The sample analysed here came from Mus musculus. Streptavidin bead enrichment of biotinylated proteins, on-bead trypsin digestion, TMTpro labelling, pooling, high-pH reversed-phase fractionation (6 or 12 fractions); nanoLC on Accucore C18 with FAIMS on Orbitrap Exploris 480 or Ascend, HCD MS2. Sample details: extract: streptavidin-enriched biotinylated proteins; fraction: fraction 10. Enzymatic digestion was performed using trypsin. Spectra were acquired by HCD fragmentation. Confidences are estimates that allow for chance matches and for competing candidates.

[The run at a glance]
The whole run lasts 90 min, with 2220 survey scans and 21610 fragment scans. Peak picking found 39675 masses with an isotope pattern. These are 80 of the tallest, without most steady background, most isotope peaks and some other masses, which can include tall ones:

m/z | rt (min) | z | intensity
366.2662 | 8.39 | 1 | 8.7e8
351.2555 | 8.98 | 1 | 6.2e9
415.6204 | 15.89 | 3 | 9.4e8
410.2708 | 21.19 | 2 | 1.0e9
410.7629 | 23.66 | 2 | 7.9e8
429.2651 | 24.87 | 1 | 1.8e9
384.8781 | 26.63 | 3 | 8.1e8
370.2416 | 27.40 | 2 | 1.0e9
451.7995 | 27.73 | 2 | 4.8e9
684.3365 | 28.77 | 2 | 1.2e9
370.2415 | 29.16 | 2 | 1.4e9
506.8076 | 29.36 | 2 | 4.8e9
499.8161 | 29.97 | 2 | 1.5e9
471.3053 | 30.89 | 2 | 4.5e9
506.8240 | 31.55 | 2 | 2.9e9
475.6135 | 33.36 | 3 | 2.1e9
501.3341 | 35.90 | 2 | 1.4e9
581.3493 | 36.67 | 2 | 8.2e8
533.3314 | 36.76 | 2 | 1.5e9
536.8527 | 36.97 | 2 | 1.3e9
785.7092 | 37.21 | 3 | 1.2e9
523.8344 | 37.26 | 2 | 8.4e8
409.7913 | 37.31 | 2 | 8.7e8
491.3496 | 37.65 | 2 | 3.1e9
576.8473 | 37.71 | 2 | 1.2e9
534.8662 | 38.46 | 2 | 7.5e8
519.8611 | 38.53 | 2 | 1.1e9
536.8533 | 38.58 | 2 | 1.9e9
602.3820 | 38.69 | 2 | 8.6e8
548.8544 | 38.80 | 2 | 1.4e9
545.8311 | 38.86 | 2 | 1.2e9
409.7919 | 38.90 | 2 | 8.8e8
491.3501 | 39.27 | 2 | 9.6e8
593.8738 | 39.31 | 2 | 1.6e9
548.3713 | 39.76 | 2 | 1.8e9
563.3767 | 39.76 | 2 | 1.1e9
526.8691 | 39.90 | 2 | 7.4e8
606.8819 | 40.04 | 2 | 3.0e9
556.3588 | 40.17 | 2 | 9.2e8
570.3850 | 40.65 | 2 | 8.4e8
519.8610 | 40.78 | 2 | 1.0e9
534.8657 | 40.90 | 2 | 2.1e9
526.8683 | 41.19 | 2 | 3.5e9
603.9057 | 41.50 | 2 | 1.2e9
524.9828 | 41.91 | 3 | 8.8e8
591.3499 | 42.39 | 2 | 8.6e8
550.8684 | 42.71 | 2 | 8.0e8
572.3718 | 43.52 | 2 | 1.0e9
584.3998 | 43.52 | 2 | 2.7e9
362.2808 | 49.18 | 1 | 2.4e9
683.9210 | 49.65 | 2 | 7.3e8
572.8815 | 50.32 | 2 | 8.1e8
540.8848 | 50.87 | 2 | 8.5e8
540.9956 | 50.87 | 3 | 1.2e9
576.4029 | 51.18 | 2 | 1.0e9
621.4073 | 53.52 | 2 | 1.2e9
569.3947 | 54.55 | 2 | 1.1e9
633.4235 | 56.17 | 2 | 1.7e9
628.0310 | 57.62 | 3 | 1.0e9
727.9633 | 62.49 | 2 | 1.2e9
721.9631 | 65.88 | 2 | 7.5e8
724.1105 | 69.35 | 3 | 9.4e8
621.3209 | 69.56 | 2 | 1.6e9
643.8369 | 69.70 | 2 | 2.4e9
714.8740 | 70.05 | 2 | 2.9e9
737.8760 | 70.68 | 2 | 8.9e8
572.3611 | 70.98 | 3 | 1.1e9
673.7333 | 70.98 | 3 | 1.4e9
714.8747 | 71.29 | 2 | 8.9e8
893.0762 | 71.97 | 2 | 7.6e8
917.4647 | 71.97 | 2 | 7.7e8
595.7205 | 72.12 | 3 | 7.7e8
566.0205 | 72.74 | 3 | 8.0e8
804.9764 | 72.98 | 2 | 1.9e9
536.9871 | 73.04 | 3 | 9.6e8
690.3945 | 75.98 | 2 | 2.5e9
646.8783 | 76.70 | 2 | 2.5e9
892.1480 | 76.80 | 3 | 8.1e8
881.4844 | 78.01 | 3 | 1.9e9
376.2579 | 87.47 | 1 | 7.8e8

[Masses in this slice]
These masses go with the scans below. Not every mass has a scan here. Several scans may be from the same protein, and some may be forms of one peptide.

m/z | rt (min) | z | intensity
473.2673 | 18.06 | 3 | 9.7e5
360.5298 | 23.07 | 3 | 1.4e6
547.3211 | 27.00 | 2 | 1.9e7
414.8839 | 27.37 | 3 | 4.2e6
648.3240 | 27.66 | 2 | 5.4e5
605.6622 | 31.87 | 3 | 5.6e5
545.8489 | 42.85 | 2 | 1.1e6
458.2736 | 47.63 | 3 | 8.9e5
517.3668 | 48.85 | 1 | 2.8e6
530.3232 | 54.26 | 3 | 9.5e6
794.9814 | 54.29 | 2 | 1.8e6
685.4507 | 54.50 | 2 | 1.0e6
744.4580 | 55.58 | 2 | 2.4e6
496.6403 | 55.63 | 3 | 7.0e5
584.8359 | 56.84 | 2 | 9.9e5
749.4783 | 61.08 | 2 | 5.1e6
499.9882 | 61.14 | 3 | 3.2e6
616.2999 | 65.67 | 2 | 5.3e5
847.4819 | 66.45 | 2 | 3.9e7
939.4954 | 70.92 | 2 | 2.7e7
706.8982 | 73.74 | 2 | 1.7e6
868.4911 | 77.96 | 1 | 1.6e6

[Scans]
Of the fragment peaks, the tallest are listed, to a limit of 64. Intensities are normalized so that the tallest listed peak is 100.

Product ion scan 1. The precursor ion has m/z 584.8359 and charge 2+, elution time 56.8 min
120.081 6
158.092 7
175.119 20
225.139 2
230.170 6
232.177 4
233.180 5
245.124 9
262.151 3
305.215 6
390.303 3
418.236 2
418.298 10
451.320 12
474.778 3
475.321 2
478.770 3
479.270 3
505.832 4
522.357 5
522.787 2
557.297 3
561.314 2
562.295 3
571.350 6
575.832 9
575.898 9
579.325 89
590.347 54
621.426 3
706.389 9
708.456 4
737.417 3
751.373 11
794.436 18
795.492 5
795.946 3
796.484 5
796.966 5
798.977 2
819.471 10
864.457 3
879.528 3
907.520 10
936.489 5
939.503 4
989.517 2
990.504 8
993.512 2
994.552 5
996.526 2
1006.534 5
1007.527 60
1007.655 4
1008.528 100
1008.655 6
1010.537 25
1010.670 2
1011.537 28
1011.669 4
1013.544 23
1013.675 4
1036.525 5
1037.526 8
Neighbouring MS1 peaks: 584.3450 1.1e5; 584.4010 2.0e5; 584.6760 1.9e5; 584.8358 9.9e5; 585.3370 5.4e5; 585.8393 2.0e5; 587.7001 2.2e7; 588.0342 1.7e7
Assignments: [(579.325, "y5"), (590.347, "b3"), (175.119, "y1"), (794.436, "b5"), (751.373, "y7"), (907.520, "b6"), (418.298, "b1"), (245.124, "y2-NH3"), (575.832, "precursor-H2O++"), (158.092, "y1-NH3"), (120.081, "immonium F"), (305.215, "tag ion"), (994.552, "b7"), (390.303, "a1"), (879.528, "a6"), (737.417, "b4"), (562.295, "y5-NH3"), (262.151, "y2"), (475.321, "b2"), (561.314, "y5-H2O")]
Suggested sequence: (+304.21)-LGDFGLSR
Confidence in the match: 99%
Runners-up: none
Protein: Focal adhesion kinase 1 (Ptk2, P34152) (or a close relative)

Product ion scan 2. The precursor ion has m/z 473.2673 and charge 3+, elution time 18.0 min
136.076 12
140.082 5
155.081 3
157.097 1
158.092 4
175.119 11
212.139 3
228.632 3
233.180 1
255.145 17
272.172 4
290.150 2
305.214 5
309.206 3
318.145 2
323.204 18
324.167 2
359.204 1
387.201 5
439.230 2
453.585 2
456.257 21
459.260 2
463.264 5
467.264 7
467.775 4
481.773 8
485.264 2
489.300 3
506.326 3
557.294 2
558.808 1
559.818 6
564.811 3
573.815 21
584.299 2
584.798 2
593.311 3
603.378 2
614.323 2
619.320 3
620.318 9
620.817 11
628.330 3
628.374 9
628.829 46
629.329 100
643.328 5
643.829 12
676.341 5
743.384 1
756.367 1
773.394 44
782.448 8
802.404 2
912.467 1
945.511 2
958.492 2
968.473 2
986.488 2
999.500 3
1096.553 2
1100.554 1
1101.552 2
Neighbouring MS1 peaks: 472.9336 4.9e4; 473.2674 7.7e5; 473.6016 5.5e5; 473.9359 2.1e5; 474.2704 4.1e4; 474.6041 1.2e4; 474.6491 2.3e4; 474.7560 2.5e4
Assignments: [(773.394, "y7"), (573.815, "b8++"), (456.257, "y4"), (323.204, "b3++"), (255.145, "y2-NH3"), (136.076, "immonium Y"), (175.119, "y1"), (628.374, "b3-NH3"), (782.448, "b5-NH3"), (481.773, "b6++"), (467.264, "precursor-H2O+++"), (305.214, "tag ion"), (387.201, "y7++"), (676.341, "y6"), (272.172, "y2"), (158.092, "y1-NH3"), (619.320, "y5"), (489.300, "b2"), (228.632, "y4++"), (999.500, "y9-NH3"), (155.081, "int PG"), (564.811, "b8-H2O++"), (318.145, "int PGY"), (439.230, "y4-NH3"), (945.511, "b6-NH3"), (756.367, "y7-NH3"), (359.204, "y3"), (912.467, "y8-NH3")]
Suggested sequence: (+304.21)-PSRPGYPSPR
Confidence in the match: 99%
Runners-up: none
Protein: Focal adhesion kinase 1 (Ptk2, P34152)

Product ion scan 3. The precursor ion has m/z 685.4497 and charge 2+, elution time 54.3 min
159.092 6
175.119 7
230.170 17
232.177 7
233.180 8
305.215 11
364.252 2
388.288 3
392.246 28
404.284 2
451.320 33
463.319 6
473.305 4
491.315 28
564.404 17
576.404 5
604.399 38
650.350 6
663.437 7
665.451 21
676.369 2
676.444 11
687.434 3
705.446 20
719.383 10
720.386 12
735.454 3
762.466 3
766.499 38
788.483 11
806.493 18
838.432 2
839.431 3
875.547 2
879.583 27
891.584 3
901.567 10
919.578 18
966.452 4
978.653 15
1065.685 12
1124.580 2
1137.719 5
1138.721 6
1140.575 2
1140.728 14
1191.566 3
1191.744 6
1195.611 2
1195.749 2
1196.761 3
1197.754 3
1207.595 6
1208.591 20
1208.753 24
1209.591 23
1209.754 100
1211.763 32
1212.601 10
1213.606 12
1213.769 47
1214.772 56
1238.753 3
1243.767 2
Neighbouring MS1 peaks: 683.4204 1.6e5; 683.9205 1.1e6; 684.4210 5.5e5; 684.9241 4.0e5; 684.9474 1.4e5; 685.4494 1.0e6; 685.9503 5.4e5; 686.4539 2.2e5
Assignments: [(604.399, "b3"), (766.499, "y4"), (451.320, "y1"), (392.246, "b1"), (491.315, "b2"), (879.583, "y5"), (665.451, "y3"), (705.446, "b4"), (919.578, "b6"), (806.493, "b5"), (564.404, "y2"), (978.653, "y6"), (305.215, "tag ion"), (676.444, "precursor-H2O++"), (788.483, "b5-H2O"), (901.567, "b6-H2O"), (463.319, "a2"), (576.404, "a3"), (473.305, "b2-H2O"), (687.434, "b4-H2O"), (891.584, "a6"), (364.252, "a1")]
Suggested sequence: (+304.21)-SVITTLK(+304.21)
Confidence in the match: 99%
Runners-up: none
Protein: WD repeat and FYVE domain-containing protein 1 (Wdfy1, E9Q4P1)

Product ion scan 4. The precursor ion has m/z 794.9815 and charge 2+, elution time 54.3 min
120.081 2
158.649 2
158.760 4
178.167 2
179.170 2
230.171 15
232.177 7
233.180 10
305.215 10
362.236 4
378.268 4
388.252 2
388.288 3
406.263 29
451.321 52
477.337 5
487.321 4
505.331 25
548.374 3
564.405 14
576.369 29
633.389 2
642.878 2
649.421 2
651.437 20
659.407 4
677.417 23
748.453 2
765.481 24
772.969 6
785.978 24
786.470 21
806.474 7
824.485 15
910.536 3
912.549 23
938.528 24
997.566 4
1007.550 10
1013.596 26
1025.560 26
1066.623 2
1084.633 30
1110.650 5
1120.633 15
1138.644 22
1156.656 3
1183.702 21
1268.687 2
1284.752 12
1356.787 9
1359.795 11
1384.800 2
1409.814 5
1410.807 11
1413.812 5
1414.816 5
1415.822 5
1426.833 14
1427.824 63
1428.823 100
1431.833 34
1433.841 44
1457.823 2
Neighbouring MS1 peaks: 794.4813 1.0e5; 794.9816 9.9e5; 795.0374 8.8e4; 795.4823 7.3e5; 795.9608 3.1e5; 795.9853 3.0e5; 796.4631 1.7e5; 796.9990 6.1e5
Assignments: [(451.321, "y1"), (1084.633, "y7"), (576.369, "b3"), (406.263, "b1"), (1025.560, "b7"), (1013.596, "y6"), (505.331, "b2"), (938.528, "b6"), (765.481, "y4"), (785.978, "precursor-H2O++"), (677.417, "b4"), (912.549, "y5"), (1138.644, "b8"), (786.470, "precursor-NH3++"), (1183.702, "y8"), (651.437, "y3"), (824.485, "b5"), (1120.633, "b8-H2O"), (564.405, "y2"), (305.215, "tag ion"), (1007.550, "b7-H2O"), (806.474, "b5-H2O"), (1110.650, "a8"), (477.337, "a2"), (659.407, "b4-H2O"), (378.268, "a1"), (487.321, "b2-H2O"), (997.566, "a7"), (910.536, "a6"), (548.374, "a3"), (120.081, "immonium F"), (748.453, "y4-NH3"), (649.421, "a4"), (1066.623, "y7-H2O")]
Suggested sequence: (+304.21)-TVATFNSIK(+304.21)
Confidence in the match: 99%
Runners-up: none
Protein: Spectrin alpha chain, non-erythrocytic 1 (Sptan1, P16546)

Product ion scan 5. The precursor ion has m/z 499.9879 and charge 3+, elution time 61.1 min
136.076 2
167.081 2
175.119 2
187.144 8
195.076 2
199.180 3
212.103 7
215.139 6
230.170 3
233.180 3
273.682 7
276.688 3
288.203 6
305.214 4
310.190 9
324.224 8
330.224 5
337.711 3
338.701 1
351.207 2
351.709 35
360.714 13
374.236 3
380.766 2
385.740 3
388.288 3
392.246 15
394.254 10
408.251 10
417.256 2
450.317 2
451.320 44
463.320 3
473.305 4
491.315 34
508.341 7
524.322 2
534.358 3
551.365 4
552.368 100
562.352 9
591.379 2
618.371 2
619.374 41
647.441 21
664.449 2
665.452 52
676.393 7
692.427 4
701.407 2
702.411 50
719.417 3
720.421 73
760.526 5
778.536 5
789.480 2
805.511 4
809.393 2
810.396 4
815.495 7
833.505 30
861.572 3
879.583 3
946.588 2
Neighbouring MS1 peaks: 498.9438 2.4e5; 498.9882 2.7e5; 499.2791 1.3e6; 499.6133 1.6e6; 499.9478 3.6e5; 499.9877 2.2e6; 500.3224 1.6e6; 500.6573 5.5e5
Assignments: [(552.368, "y2"), (720.421, "b4"), (665.452, "y3"), (702.411, "b4-H2O"), (451.320, "y1"), (619.374, "b3"), (491.315, "b2"), (833.505, "b5"), (647.441, "y3-H2O"), (392.246, "b1"), (187.144, "int TL-CO"), (324.224, "y3-H2O++"), (815.495, "b5-H2O"), (215.139, "int TL"), (778.536, "y4"), (760.526, "y4-H2O"), (473.305, "b2-H2O"), (305.214, "tag ion"), (805.511, "a5"), (692.427, "a4"), (534.358, "y2-H2O"), (861.572, "y5-H2O"), (276.688, "y2++"), (463.320, "a2"), (879.583, "y5"), (380.766, "y4-H2O++"), (591.379, "a3"), (946.588, "b6")]
Suggested sequence: (+304.21)-SVQTLLTK(+304.21)
Confidence in the match: 99%
Runners-up: none
Protein: Spectrin alpha chain, non-erythrocytic 1 (Sptan1, P16546)

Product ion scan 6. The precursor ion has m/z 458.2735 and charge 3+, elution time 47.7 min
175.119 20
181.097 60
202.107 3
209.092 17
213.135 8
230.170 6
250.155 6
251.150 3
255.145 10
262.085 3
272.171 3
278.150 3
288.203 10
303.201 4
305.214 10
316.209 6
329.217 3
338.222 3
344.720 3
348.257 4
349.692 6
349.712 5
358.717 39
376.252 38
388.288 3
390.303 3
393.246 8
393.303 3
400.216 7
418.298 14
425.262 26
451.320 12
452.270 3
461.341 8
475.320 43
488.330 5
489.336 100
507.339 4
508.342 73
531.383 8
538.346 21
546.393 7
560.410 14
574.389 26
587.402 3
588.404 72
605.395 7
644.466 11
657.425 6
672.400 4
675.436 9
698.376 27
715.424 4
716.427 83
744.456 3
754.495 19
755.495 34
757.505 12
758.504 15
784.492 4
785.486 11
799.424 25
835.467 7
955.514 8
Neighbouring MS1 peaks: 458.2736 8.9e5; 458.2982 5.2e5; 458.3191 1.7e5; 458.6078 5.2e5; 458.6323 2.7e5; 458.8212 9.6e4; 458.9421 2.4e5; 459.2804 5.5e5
Assignments: [(475.320, "b2"), (698.376, "y5"), (425.262, "y3"), (574.389, "b3"), (799.424, "y6"), (538.346, "y4"), (175.119, "y1"), (418.298, "b1"), (288.203, "y2"), (305.214, "tag ion"), (675.436, "b4"), (955.514, "y8"), (213.135, "y3++"), (546.393, "a3"), (835.467, "b5"), (400.216, "y6++"), (657.425, "b4-H2O"), (349.692, "y5++"), (452.270, "precursor-H2O+++"), (390.303, "a1")]
Suggested sequence: (+304.21)-LGVTC(+57.02)IHIR
Confidence in the match: 99%
Runners-up: none
Protein: Magnesium-dependent phosphatase 1 (Mdp1, Q9D967)

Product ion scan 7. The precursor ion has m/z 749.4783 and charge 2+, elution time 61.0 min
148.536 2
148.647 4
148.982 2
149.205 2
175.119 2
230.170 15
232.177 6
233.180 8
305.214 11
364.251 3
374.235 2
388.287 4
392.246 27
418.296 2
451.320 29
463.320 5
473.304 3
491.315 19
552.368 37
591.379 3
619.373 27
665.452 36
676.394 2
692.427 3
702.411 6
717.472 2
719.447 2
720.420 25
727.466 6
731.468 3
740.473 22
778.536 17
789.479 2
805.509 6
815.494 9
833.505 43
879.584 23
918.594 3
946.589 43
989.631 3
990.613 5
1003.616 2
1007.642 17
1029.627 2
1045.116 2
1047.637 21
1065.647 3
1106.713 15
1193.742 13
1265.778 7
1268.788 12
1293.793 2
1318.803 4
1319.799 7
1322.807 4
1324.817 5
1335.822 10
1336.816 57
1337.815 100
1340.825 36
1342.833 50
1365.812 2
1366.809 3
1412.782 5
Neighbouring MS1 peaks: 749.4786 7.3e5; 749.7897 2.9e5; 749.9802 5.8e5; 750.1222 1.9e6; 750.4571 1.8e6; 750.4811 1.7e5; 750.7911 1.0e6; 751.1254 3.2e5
The same neutral mass as scan 5, in a different charge state and at about the same time. Recurring here: that scan's b4, b5, b6, y1, y2, y3, y4 and y5.
Assignments: [(833.505, "b5"), (946.589, "b6"), (552.368, "y2"), (665.452, "y3"), (451.320, "y1"), (392.246, "b1"), (619.373, "b3"), (720.420, "b4"), (879.584, "y5"), (740.473, "precursor-H2O++"), (1047.637, "b7"), (491.315, "b2"), (778.536, "y4"), (1007.642, "y6"), (1106.713, "y7"), (305.214, "tag ion"), (815.494, "b5-H2O"), (805.509, "a5"), (702.411, "b4-H2O"), (463.320, "a2"), (990.613, "y6-NH3"), (473.304, "b2-H2O"), (364.251, "a1"), (692.427, "a4"), (591.379, "a3"), (989.631, "y6-H2O"), (918.594, "a6"), (1029.627, "b7-H2O")]
Suggested sequence: (+304.21)-SVQTLLTK(+304.21)
Confidence in the match: 99%
Runners-up: none
Protein: Spectrin alpha chain, non-erythrocytic 1 (Sptan1, P16546)

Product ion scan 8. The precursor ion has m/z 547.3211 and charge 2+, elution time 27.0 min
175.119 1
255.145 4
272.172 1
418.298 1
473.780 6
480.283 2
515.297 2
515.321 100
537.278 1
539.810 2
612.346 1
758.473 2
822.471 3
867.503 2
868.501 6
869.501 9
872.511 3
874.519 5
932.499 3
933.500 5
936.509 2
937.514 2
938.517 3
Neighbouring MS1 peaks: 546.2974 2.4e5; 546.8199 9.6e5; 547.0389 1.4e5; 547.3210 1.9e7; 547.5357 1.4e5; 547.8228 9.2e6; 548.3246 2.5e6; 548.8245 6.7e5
Assignments: [(515.321, "precursor-CH4SO++"), (255.145, "y2-NH3"), (822.471, "b5"), (758.473, "b5-CH4SO"), (418.298, "b1"), (175.119, "y1"), (272.172, "y2"), (612.346, "y6-CH4SO")]
Suggested sequence: (+304.21)-LM(+15.99)SVAPR
Confidence in the match: 65%
Runners-up: none
Protein: 4-aminobutyrate aminotransferase, mitochondrial (Abat, P61922), if the peptide is right

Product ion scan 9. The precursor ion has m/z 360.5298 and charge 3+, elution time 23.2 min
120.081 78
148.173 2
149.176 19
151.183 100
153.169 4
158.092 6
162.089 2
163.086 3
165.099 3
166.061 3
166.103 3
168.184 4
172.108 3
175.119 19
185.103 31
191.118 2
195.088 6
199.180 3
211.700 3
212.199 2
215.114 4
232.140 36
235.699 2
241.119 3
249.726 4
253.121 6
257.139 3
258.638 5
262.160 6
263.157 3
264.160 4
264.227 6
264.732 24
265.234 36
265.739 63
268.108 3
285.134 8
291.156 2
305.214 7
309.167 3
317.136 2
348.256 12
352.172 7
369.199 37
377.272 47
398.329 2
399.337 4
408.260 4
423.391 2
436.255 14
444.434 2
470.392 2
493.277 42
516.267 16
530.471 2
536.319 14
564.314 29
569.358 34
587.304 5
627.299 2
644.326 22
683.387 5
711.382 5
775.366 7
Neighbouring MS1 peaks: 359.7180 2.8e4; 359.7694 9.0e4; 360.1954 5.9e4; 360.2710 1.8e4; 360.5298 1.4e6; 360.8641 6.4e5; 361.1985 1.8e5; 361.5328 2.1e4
Assignments: [(120.081, "immonium F"), (493.277, "b2"), (369.199, "y3"), (232.140, "y2"), (185.103, "y3++"), (564.314, "b3"), (644.326, "y6"), (175.119, "y1"), (516.267, "y4"), (436.255, "b1"), (536.319, "a3"), (285.134, "int FH"), (352.172, "y3-NH3"), (305.214, "tag ion"), (195.088, "int HG"), (158.092, "y1-NH3"), (258.638, "y4++"), (683.387, "a4"), (711.382, "b4"), (587.304, "y5"), (408.260, "a1"), (215.114, "y2-NH3"), (257.139, "int FH-CO"), (627.299, "y6-NH3")]
Suggested sequence: (+304.21)-MGAFHGR
Confidence in the match: 99%
Runners-up: none
Protein: 4-aminobutyrate aminotransferase, mitochondrial (Abat, P61922)

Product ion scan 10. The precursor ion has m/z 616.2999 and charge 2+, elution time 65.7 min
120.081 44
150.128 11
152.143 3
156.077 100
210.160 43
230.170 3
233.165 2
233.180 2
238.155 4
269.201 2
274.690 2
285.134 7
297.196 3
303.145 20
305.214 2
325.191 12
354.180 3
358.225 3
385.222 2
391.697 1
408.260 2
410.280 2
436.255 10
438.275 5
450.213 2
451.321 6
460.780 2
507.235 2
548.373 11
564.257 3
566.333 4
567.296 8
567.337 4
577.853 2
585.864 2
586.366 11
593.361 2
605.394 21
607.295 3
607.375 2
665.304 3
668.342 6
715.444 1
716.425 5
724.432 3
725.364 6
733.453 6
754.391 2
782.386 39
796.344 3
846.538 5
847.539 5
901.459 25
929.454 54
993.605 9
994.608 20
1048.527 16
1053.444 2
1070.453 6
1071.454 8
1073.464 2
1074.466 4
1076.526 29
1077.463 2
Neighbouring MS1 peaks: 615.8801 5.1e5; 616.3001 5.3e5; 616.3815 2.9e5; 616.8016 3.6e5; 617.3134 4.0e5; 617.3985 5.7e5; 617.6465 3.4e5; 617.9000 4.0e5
Assignments: [(156.077, "y1"), (929.454, "b6"), (120.081, "immonium F"), (782.386, "b5"), (1076.526, "b7"), (901.459, "a6"), (303.145, "y2"), (1048.527, "a7"), (436.255, "b1"), (567.296, "b2"), (285.134, "y2-H2O"), (668.342, "b3"), (725.364, "b4"), (564.257, "y5"), (665.304, "y6"), (607.295, "precursor-H2O++"), (796.344, "y7"), (305.214, "tag ion"), (408.260, "a1"), (507.235, "y4"), (450.213, "y3"), (754.391, "a5")]
Suggested sequence: (+304.21)-MMTGGFFH
Confidence in the match: 99%
Runners-up: none
Protein: 4-aminobutyrate aminotransferase, mitochondrial (Abat, P61922)

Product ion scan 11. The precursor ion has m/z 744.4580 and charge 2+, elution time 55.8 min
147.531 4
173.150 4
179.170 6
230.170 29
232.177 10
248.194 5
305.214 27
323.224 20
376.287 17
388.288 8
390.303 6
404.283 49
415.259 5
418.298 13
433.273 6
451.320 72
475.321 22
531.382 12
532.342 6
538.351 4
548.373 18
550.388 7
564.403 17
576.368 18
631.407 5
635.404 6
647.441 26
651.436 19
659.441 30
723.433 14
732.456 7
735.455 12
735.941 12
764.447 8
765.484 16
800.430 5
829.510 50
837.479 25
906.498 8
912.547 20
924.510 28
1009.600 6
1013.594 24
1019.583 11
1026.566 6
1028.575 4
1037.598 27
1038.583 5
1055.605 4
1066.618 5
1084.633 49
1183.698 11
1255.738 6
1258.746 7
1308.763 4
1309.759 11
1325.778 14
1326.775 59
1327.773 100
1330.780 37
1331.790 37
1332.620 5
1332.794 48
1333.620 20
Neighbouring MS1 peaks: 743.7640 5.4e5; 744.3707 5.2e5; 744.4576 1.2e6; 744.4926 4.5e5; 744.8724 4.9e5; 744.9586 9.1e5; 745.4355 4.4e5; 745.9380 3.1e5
Compared with scan 4, this peptide measures about 101.05 Da lighter. Shared peaks include scan 4's y1, y2, y3, y4, y5, y6 and y7. Moved by the same mass: that scan's b2 to 404.283 (b1 here), b3 to 475.321 (b2 here), b4 to 576.368 (b3 here), b5 to 723.433 (b4 here), b6 to 837.479 (b5 here).
Assignments: [(451.320, "y1"), (404.283, "b1"), (1084.633, "y7"), (924.510, "b6"), (305.214, "tag ion"), (1037.598, "b7"), (837.479, "b5"), (1013.594, "y6"), (475.321, "b2"), (912.547, "y5"), (651.436, "y3"), (576.368, "b3"), (548.373, "a3"), (376.287, "a1"), (564.403, "y2"), (765.484, "y4"), (723.433, "b4"), (735.455, "precursor-H2O++"), (735.941, "precursor-NH3++"), (1019.583, "b7-H2O"), (906.498, "b6-H2O"), (1009.600, "a7"), (1066.618, "y7-H2O")]
Suggested sequence: (+304.21)-VATFNSIK(+304.21)
Confidence in the match: 99%
Runners-up: none
Protein: Spectrin alpha chain, non-erythrocytic 1 (Sptan1, P16546)

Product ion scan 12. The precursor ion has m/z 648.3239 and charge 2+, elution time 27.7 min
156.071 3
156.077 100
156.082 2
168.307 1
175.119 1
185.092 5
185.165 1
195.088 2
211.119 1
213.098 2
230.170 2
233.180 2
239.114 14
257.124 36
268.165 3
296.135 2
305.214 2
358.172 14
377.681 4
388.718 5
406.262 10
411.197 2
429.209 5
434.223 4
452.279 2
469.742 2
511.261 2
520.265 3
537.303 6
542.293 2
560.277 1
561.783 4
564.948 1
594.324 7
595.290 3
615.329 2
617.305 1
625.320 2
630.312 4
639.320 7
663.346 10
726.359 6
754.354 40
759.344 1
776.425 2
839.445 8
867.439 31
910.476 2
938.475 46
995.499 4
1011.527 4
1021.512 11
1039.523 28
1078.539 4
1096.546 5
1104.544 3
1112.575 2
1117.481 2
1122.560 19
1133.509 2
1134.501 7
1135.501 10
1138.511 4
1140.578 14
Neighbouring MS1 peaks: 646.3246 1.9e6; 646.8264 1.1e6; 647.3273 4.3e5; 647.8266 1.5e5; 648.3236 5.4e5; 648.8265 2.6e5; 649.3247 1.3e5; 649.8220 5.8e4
Assignments: [(156.077, "y1"), (938.475, "b6"), (754.354, "b4"), (257.124, "y2"), (867.439, "b5"), (1039.523, "b7"), (1122.560, "b8-H2O"), (358.172, "y3"), (1140.578, "b8"), (239.114, "y2-H2O"), (1021.512, "b7-H2O"), (406.262, "b1"), (839.445, "a5"), (639.320, "precursor-H2O++"), (594.324, "b3"), (726.359, "a4"), (537.303, "b2"), (429.209, "y4"), (1011.527, "a7"), (910.476, "a6"), (1112.575, "a8"), (305.214, "tag ion"), (411.197, "y4-H2O"), (542.293, "y5"), (759.344, "y7")]
Suggested sequence: (+304.21)-TMGC(+57.02)LATTH
Confidence in the match: 99%
Runners-up: none
Protein: 4-aminobutyrate aminotransferase, mitochondrial (Abat, P61922)

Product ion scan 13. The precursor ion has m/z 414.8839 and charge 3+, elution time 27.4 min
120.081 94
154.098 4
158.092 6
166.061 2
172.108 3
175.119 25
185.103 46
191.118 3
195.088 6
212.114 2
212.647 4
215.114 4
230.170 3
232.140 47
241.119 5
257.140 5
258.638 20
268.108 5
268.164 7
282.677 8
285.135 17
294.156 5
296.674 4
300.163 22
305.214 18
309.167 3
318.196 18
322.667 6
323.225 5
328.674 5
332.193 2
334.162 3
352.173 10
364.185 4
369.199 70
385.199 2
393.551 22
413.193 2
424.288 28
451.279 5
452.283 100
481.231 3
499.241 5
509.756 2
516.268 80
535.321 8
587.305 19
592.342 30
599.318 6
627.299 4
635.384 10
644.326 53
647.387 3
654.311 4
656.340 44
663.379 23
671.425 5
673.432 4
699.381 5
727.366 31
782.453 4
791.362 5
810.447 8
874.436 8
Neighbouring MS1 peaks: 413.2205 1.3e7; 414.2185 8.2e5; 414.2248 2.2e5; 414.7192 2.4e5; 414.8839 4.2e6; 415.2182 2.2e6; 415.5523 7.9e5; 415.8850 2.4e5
Against scan 9, the neutral mass is about 163.06 Da heavier. The peaks in common include that scan's y1, y2, y3, y3++, y4, y4++, y5 and y6. Shifted by that mass: scan 9's b1 to 599.318 (b2 here), b2 to 656.340 (b3 here).
Assignments: [(452.283, "b1"), (120.081, "immonium F"), (516.268, "y4"), (369.199, "y3"), (644.326, "y6"), (232.140, "y2"), (185.103, "y3++"), (656.340, "b3"), (727.366, "y7-CH4SO"), (592.342, "b3-CH4SO"), (424.288, "a1"), (175.119, "y1"), (663.379, "b4-CH4SO"), (393.551, "precursor-CH4SO+++"), (258.638, "y4++"), (587.305, "y5"), (305.214, "tag ion"), (285.135, "int FH"), (352.173, "y3-NH3"), (810.447, "b5-CH4SO"), (535.321, "b2-CH4SO"), (195.088, "int HG"), (322.667, "y6++"), (599.318, "b2"), (158.092, "y1-NH3"), (499.241, "y4-NH3"), (294.156, "y5++"), (791.362, "y7"), (257.140, "int FH-CO"), (215.114, "y2-NH3"), (627.299, "y6-NH3"), (413.193, "int GAFH")]
Suggested sequence: (+304.21)-FM(+15.99)GAFHGR
Confidence in the match: 99%
Runners-up: none
Protein: 4-aminobutyrate aminotransferase, mitochondrial (Abat, P61922)

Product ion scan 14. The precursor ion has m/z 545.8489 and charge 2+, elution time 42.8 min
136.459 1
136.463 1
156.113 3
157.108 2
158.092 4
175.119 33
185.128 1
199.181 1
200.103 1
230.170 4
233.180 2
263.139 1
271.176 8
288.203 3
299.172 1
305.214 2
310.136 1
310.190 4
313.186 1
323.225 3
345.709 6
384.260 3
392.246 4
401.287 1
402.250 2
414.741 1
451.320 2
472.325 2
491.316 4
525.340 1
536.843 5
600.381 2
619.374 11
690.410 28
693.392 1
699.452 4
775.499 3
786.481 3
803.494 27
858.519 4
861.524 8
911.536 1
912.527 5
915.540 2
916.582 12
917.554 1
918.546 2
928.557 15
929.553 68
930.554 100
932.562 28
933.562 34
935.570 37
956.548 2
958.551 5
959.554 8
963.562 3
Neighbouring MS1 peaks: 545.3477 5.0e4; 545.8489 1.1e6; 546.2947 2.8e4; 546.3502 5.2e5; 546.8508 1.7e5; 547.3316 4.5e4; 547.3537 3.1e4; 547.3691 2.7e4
Assignments: [(175.119, "y1"), (690.410, "b4"), (803.494, "b5"), (916.582, "b6"), (619.374, "b3"), (271.176, "y2-NH3"), (536.843, "precursor-H2O++"), (392.246, "b1"), (491.316, "b2"), (699.452, "y6"), (158.092, "y1-NH3"), (288.203, "y2"), (384.260, "y3-NH3"), (775.499, "a5"), (305.214, "tag ion"), (472.325, "y4"), (600.381, "y5"), (157.108, "y1-H2O"), (313.186, "int QAL"), (401.287, "y3"), (299.172, "int VQA")]
Suggested sequence: (+304.21)-SVQALLR
Confidence in the match: 99%
Runners-up: none
Protein: Spectrin alpha chain, non-erythrocytic 1 (Sptan1, P16546)

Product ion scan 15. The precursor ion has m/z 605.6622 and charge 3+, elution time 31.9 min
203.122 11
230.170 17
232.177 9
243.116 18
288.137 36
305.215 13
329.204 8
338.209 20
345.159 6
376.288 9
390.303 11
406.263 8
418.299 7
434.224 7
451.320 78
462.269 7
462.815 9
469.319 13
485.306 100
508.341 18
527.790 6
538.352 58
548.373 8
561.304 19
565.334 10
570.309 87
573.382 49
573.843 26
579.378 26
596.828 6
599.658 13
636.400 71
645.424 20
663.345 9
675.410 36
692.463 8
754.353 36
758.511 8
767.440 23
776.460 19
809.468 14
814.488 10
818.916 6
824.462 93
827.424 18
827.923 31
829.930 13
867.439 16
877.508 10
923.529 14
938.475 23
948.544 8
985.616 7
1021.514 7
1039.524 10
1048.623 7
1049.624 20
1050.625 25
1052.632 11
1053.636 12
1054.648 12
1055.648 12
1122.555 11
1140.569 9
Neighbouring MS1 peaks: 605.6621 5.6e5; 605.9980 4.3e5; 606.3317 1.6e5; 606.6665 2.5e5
Relative to scan 12, this peptide measures about 519.33 Da heavier. Recurring here: that scan's b1, b4, b5, b6, b7 and b8. Shifted by that mass: that scan's y1 to 675.410 (y3 here), y2 to 776.460 (y4 here), y3 to 877.508 (y5 here), y4 to 948.544 (y6 here).
Assignments: [(451.320, "y1"), (538.352, "y2"), (754.353, "b4"), (675.410, "y3"), (938.475, "b6"), (338.209, "y3++"), (776.460, "y4"), (867.439, "b5"), (599.658, "precursor-H2O+++"), (305.215, "tag ion"), (1122.555, "b8-H2O"), (1039.524, "b7"), (877.508, "y5"), (1140.569, "b8"), (329.204, "y3-H2O++"), (406.263, "b1"), (948.544, "y6"), (1021.514, "b7-H2O"), (345.159, "int C(+57.02)LA")]
Suggested sequence: (+304.21)-TMGC(+57.02)LATTHSK(+304.21)
Confidence in the match: 99%
Runners-up: none
Protein: 4-aminobutyrate aminotransferase, mitochondrial (Abat, P61922)

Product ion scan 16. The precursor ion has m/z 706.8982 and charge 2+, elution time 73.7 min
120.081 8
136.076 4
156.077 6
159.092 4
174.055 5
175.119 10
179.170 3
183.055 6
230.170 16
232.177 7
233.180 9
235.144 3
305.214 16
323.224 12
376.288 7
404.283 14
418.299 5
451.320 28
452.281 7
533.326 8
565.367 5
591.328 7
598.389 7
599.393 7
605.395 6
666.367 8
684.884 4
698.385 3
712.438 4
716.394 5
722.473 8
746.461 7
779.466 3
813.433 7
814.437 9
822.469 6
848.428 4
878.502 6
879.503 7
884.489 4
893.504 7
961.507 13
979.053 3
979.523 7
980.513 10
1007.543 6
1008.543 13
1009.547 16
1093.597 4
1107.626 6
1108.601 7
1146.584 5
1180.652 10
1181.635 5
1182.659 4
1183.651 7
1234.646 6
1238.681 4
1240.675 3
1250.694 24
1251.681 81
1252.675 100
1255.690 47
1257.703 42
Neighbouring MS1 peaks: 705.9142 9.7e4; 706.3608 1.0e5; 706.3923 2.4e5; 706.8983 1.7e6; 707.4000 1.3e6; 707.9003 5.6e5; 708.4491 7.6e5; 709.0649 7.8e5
Assignments: [(305.214, "tag ion"), (961.507, "y8"), (175.119, "y1"), (120.081, "immonium F"), (591.328, "y5"), (893.504, "b5"), (452.281, "b1"), (822.469, "b4"), (1107.626, "b7"), (565.367, "b2"), (848.428, "y7"), (1238.681, "b8"), (698.385, "precursor-NH3++")]
Suggested sequence: (+304.21)-FLQEALTMR
Confidence in the match: 90%
Runners-up: none
Protein: Focal adhesion kinase 1 (Ptk2, P34152)

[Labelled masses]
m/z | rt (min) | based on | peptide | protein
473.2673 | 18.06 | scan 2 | (+304.21)-PSRPGYPSPR | Ptk2
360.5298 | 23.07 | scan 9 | (+304.21)-MGAFHGR | Abat
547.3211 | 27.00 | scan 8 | (+304.21)-LM(+15.99)SVAPR (uncertain) | Abat, if the peptide is right
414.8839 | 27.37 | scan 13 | (+304.21)-FM(+15.99)GAFHGR | Abat
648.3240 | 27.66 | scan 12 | (+304.21)-TMGC(+57.02)LATTH | Abat
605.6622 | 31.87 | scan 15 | (+304.21)-TMGC(+57.02)LATTHSK(+304.21) | Abat
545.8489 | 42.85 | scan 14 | (+304.21)-SVQALLR | Sptan1
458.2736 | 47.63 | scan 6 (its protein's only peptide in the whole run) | (+304.21)-LGVTC(+57.02)IHIR | Mdp1 (rests on one peptide)
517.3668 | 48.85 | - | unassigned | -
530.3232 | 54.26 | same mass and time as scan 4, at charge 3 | (+304.21)-TVATFNSIK(+304.21) | Sptan1
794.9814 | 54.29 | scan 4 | (+304.21)-TVATFNSIK(+304.21) | Sptan1
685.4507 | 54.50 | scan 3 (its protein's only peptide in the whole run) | (+304.21)-SVITTLK(+304.21) | Wdfy1 (rests on one peptide)
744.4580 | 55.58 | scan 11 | (+304.21)-VATFNSIK(+304.21) | Sptan1
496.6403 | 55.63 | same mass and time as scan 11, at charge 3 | (+304.21)-VATFNSIK(+304.21) | Sptan1
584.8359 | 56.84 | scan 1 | (+304.21)-LGDFGLSR | Ptk2 (or a close relative)
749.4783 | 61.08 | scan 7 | (+304.21)-SVQTLLTK(+304.21) | Sptan1
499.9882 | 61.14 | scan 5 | (+304.21)-SVQTLLTK(+304.21) | Sptan1
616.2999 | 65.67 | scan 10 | (+304.21)-MMTGGFFH | Abat
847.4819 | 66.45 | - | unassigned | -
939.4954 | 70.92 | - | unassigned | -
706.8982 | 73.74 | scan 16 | (+304.21)-FLQEALTMR | Ptk2
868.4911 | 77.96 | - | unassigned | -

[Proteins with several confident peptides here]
- Scans 1, 2 and 16: 3 peptides of Focal adhesion kinase 1 (Ptk2, P34152). These scans cover residues 468-476, 562-569 and 715-724 of its 1052 residues. 1 of the peptides could also come from a close relative.
- Scans 4, 5, 7, 11 and 14: 4 peptides of Spectrin alpha chain, non-erythrocytic 1 (Sptan1, P16546). These scans cover residues 289-295, 1201-1209 and 2010-2017 of its 2472 residues.
- Scans 9, 10, 12, 13 and 15: 5 peptides of 4-aminobutyrate aminotransferase, mitochondrial (Abat, P61922). These scans cover residues 213-231 and 359-366 of its 500 residues. Scan 8 may belong here too.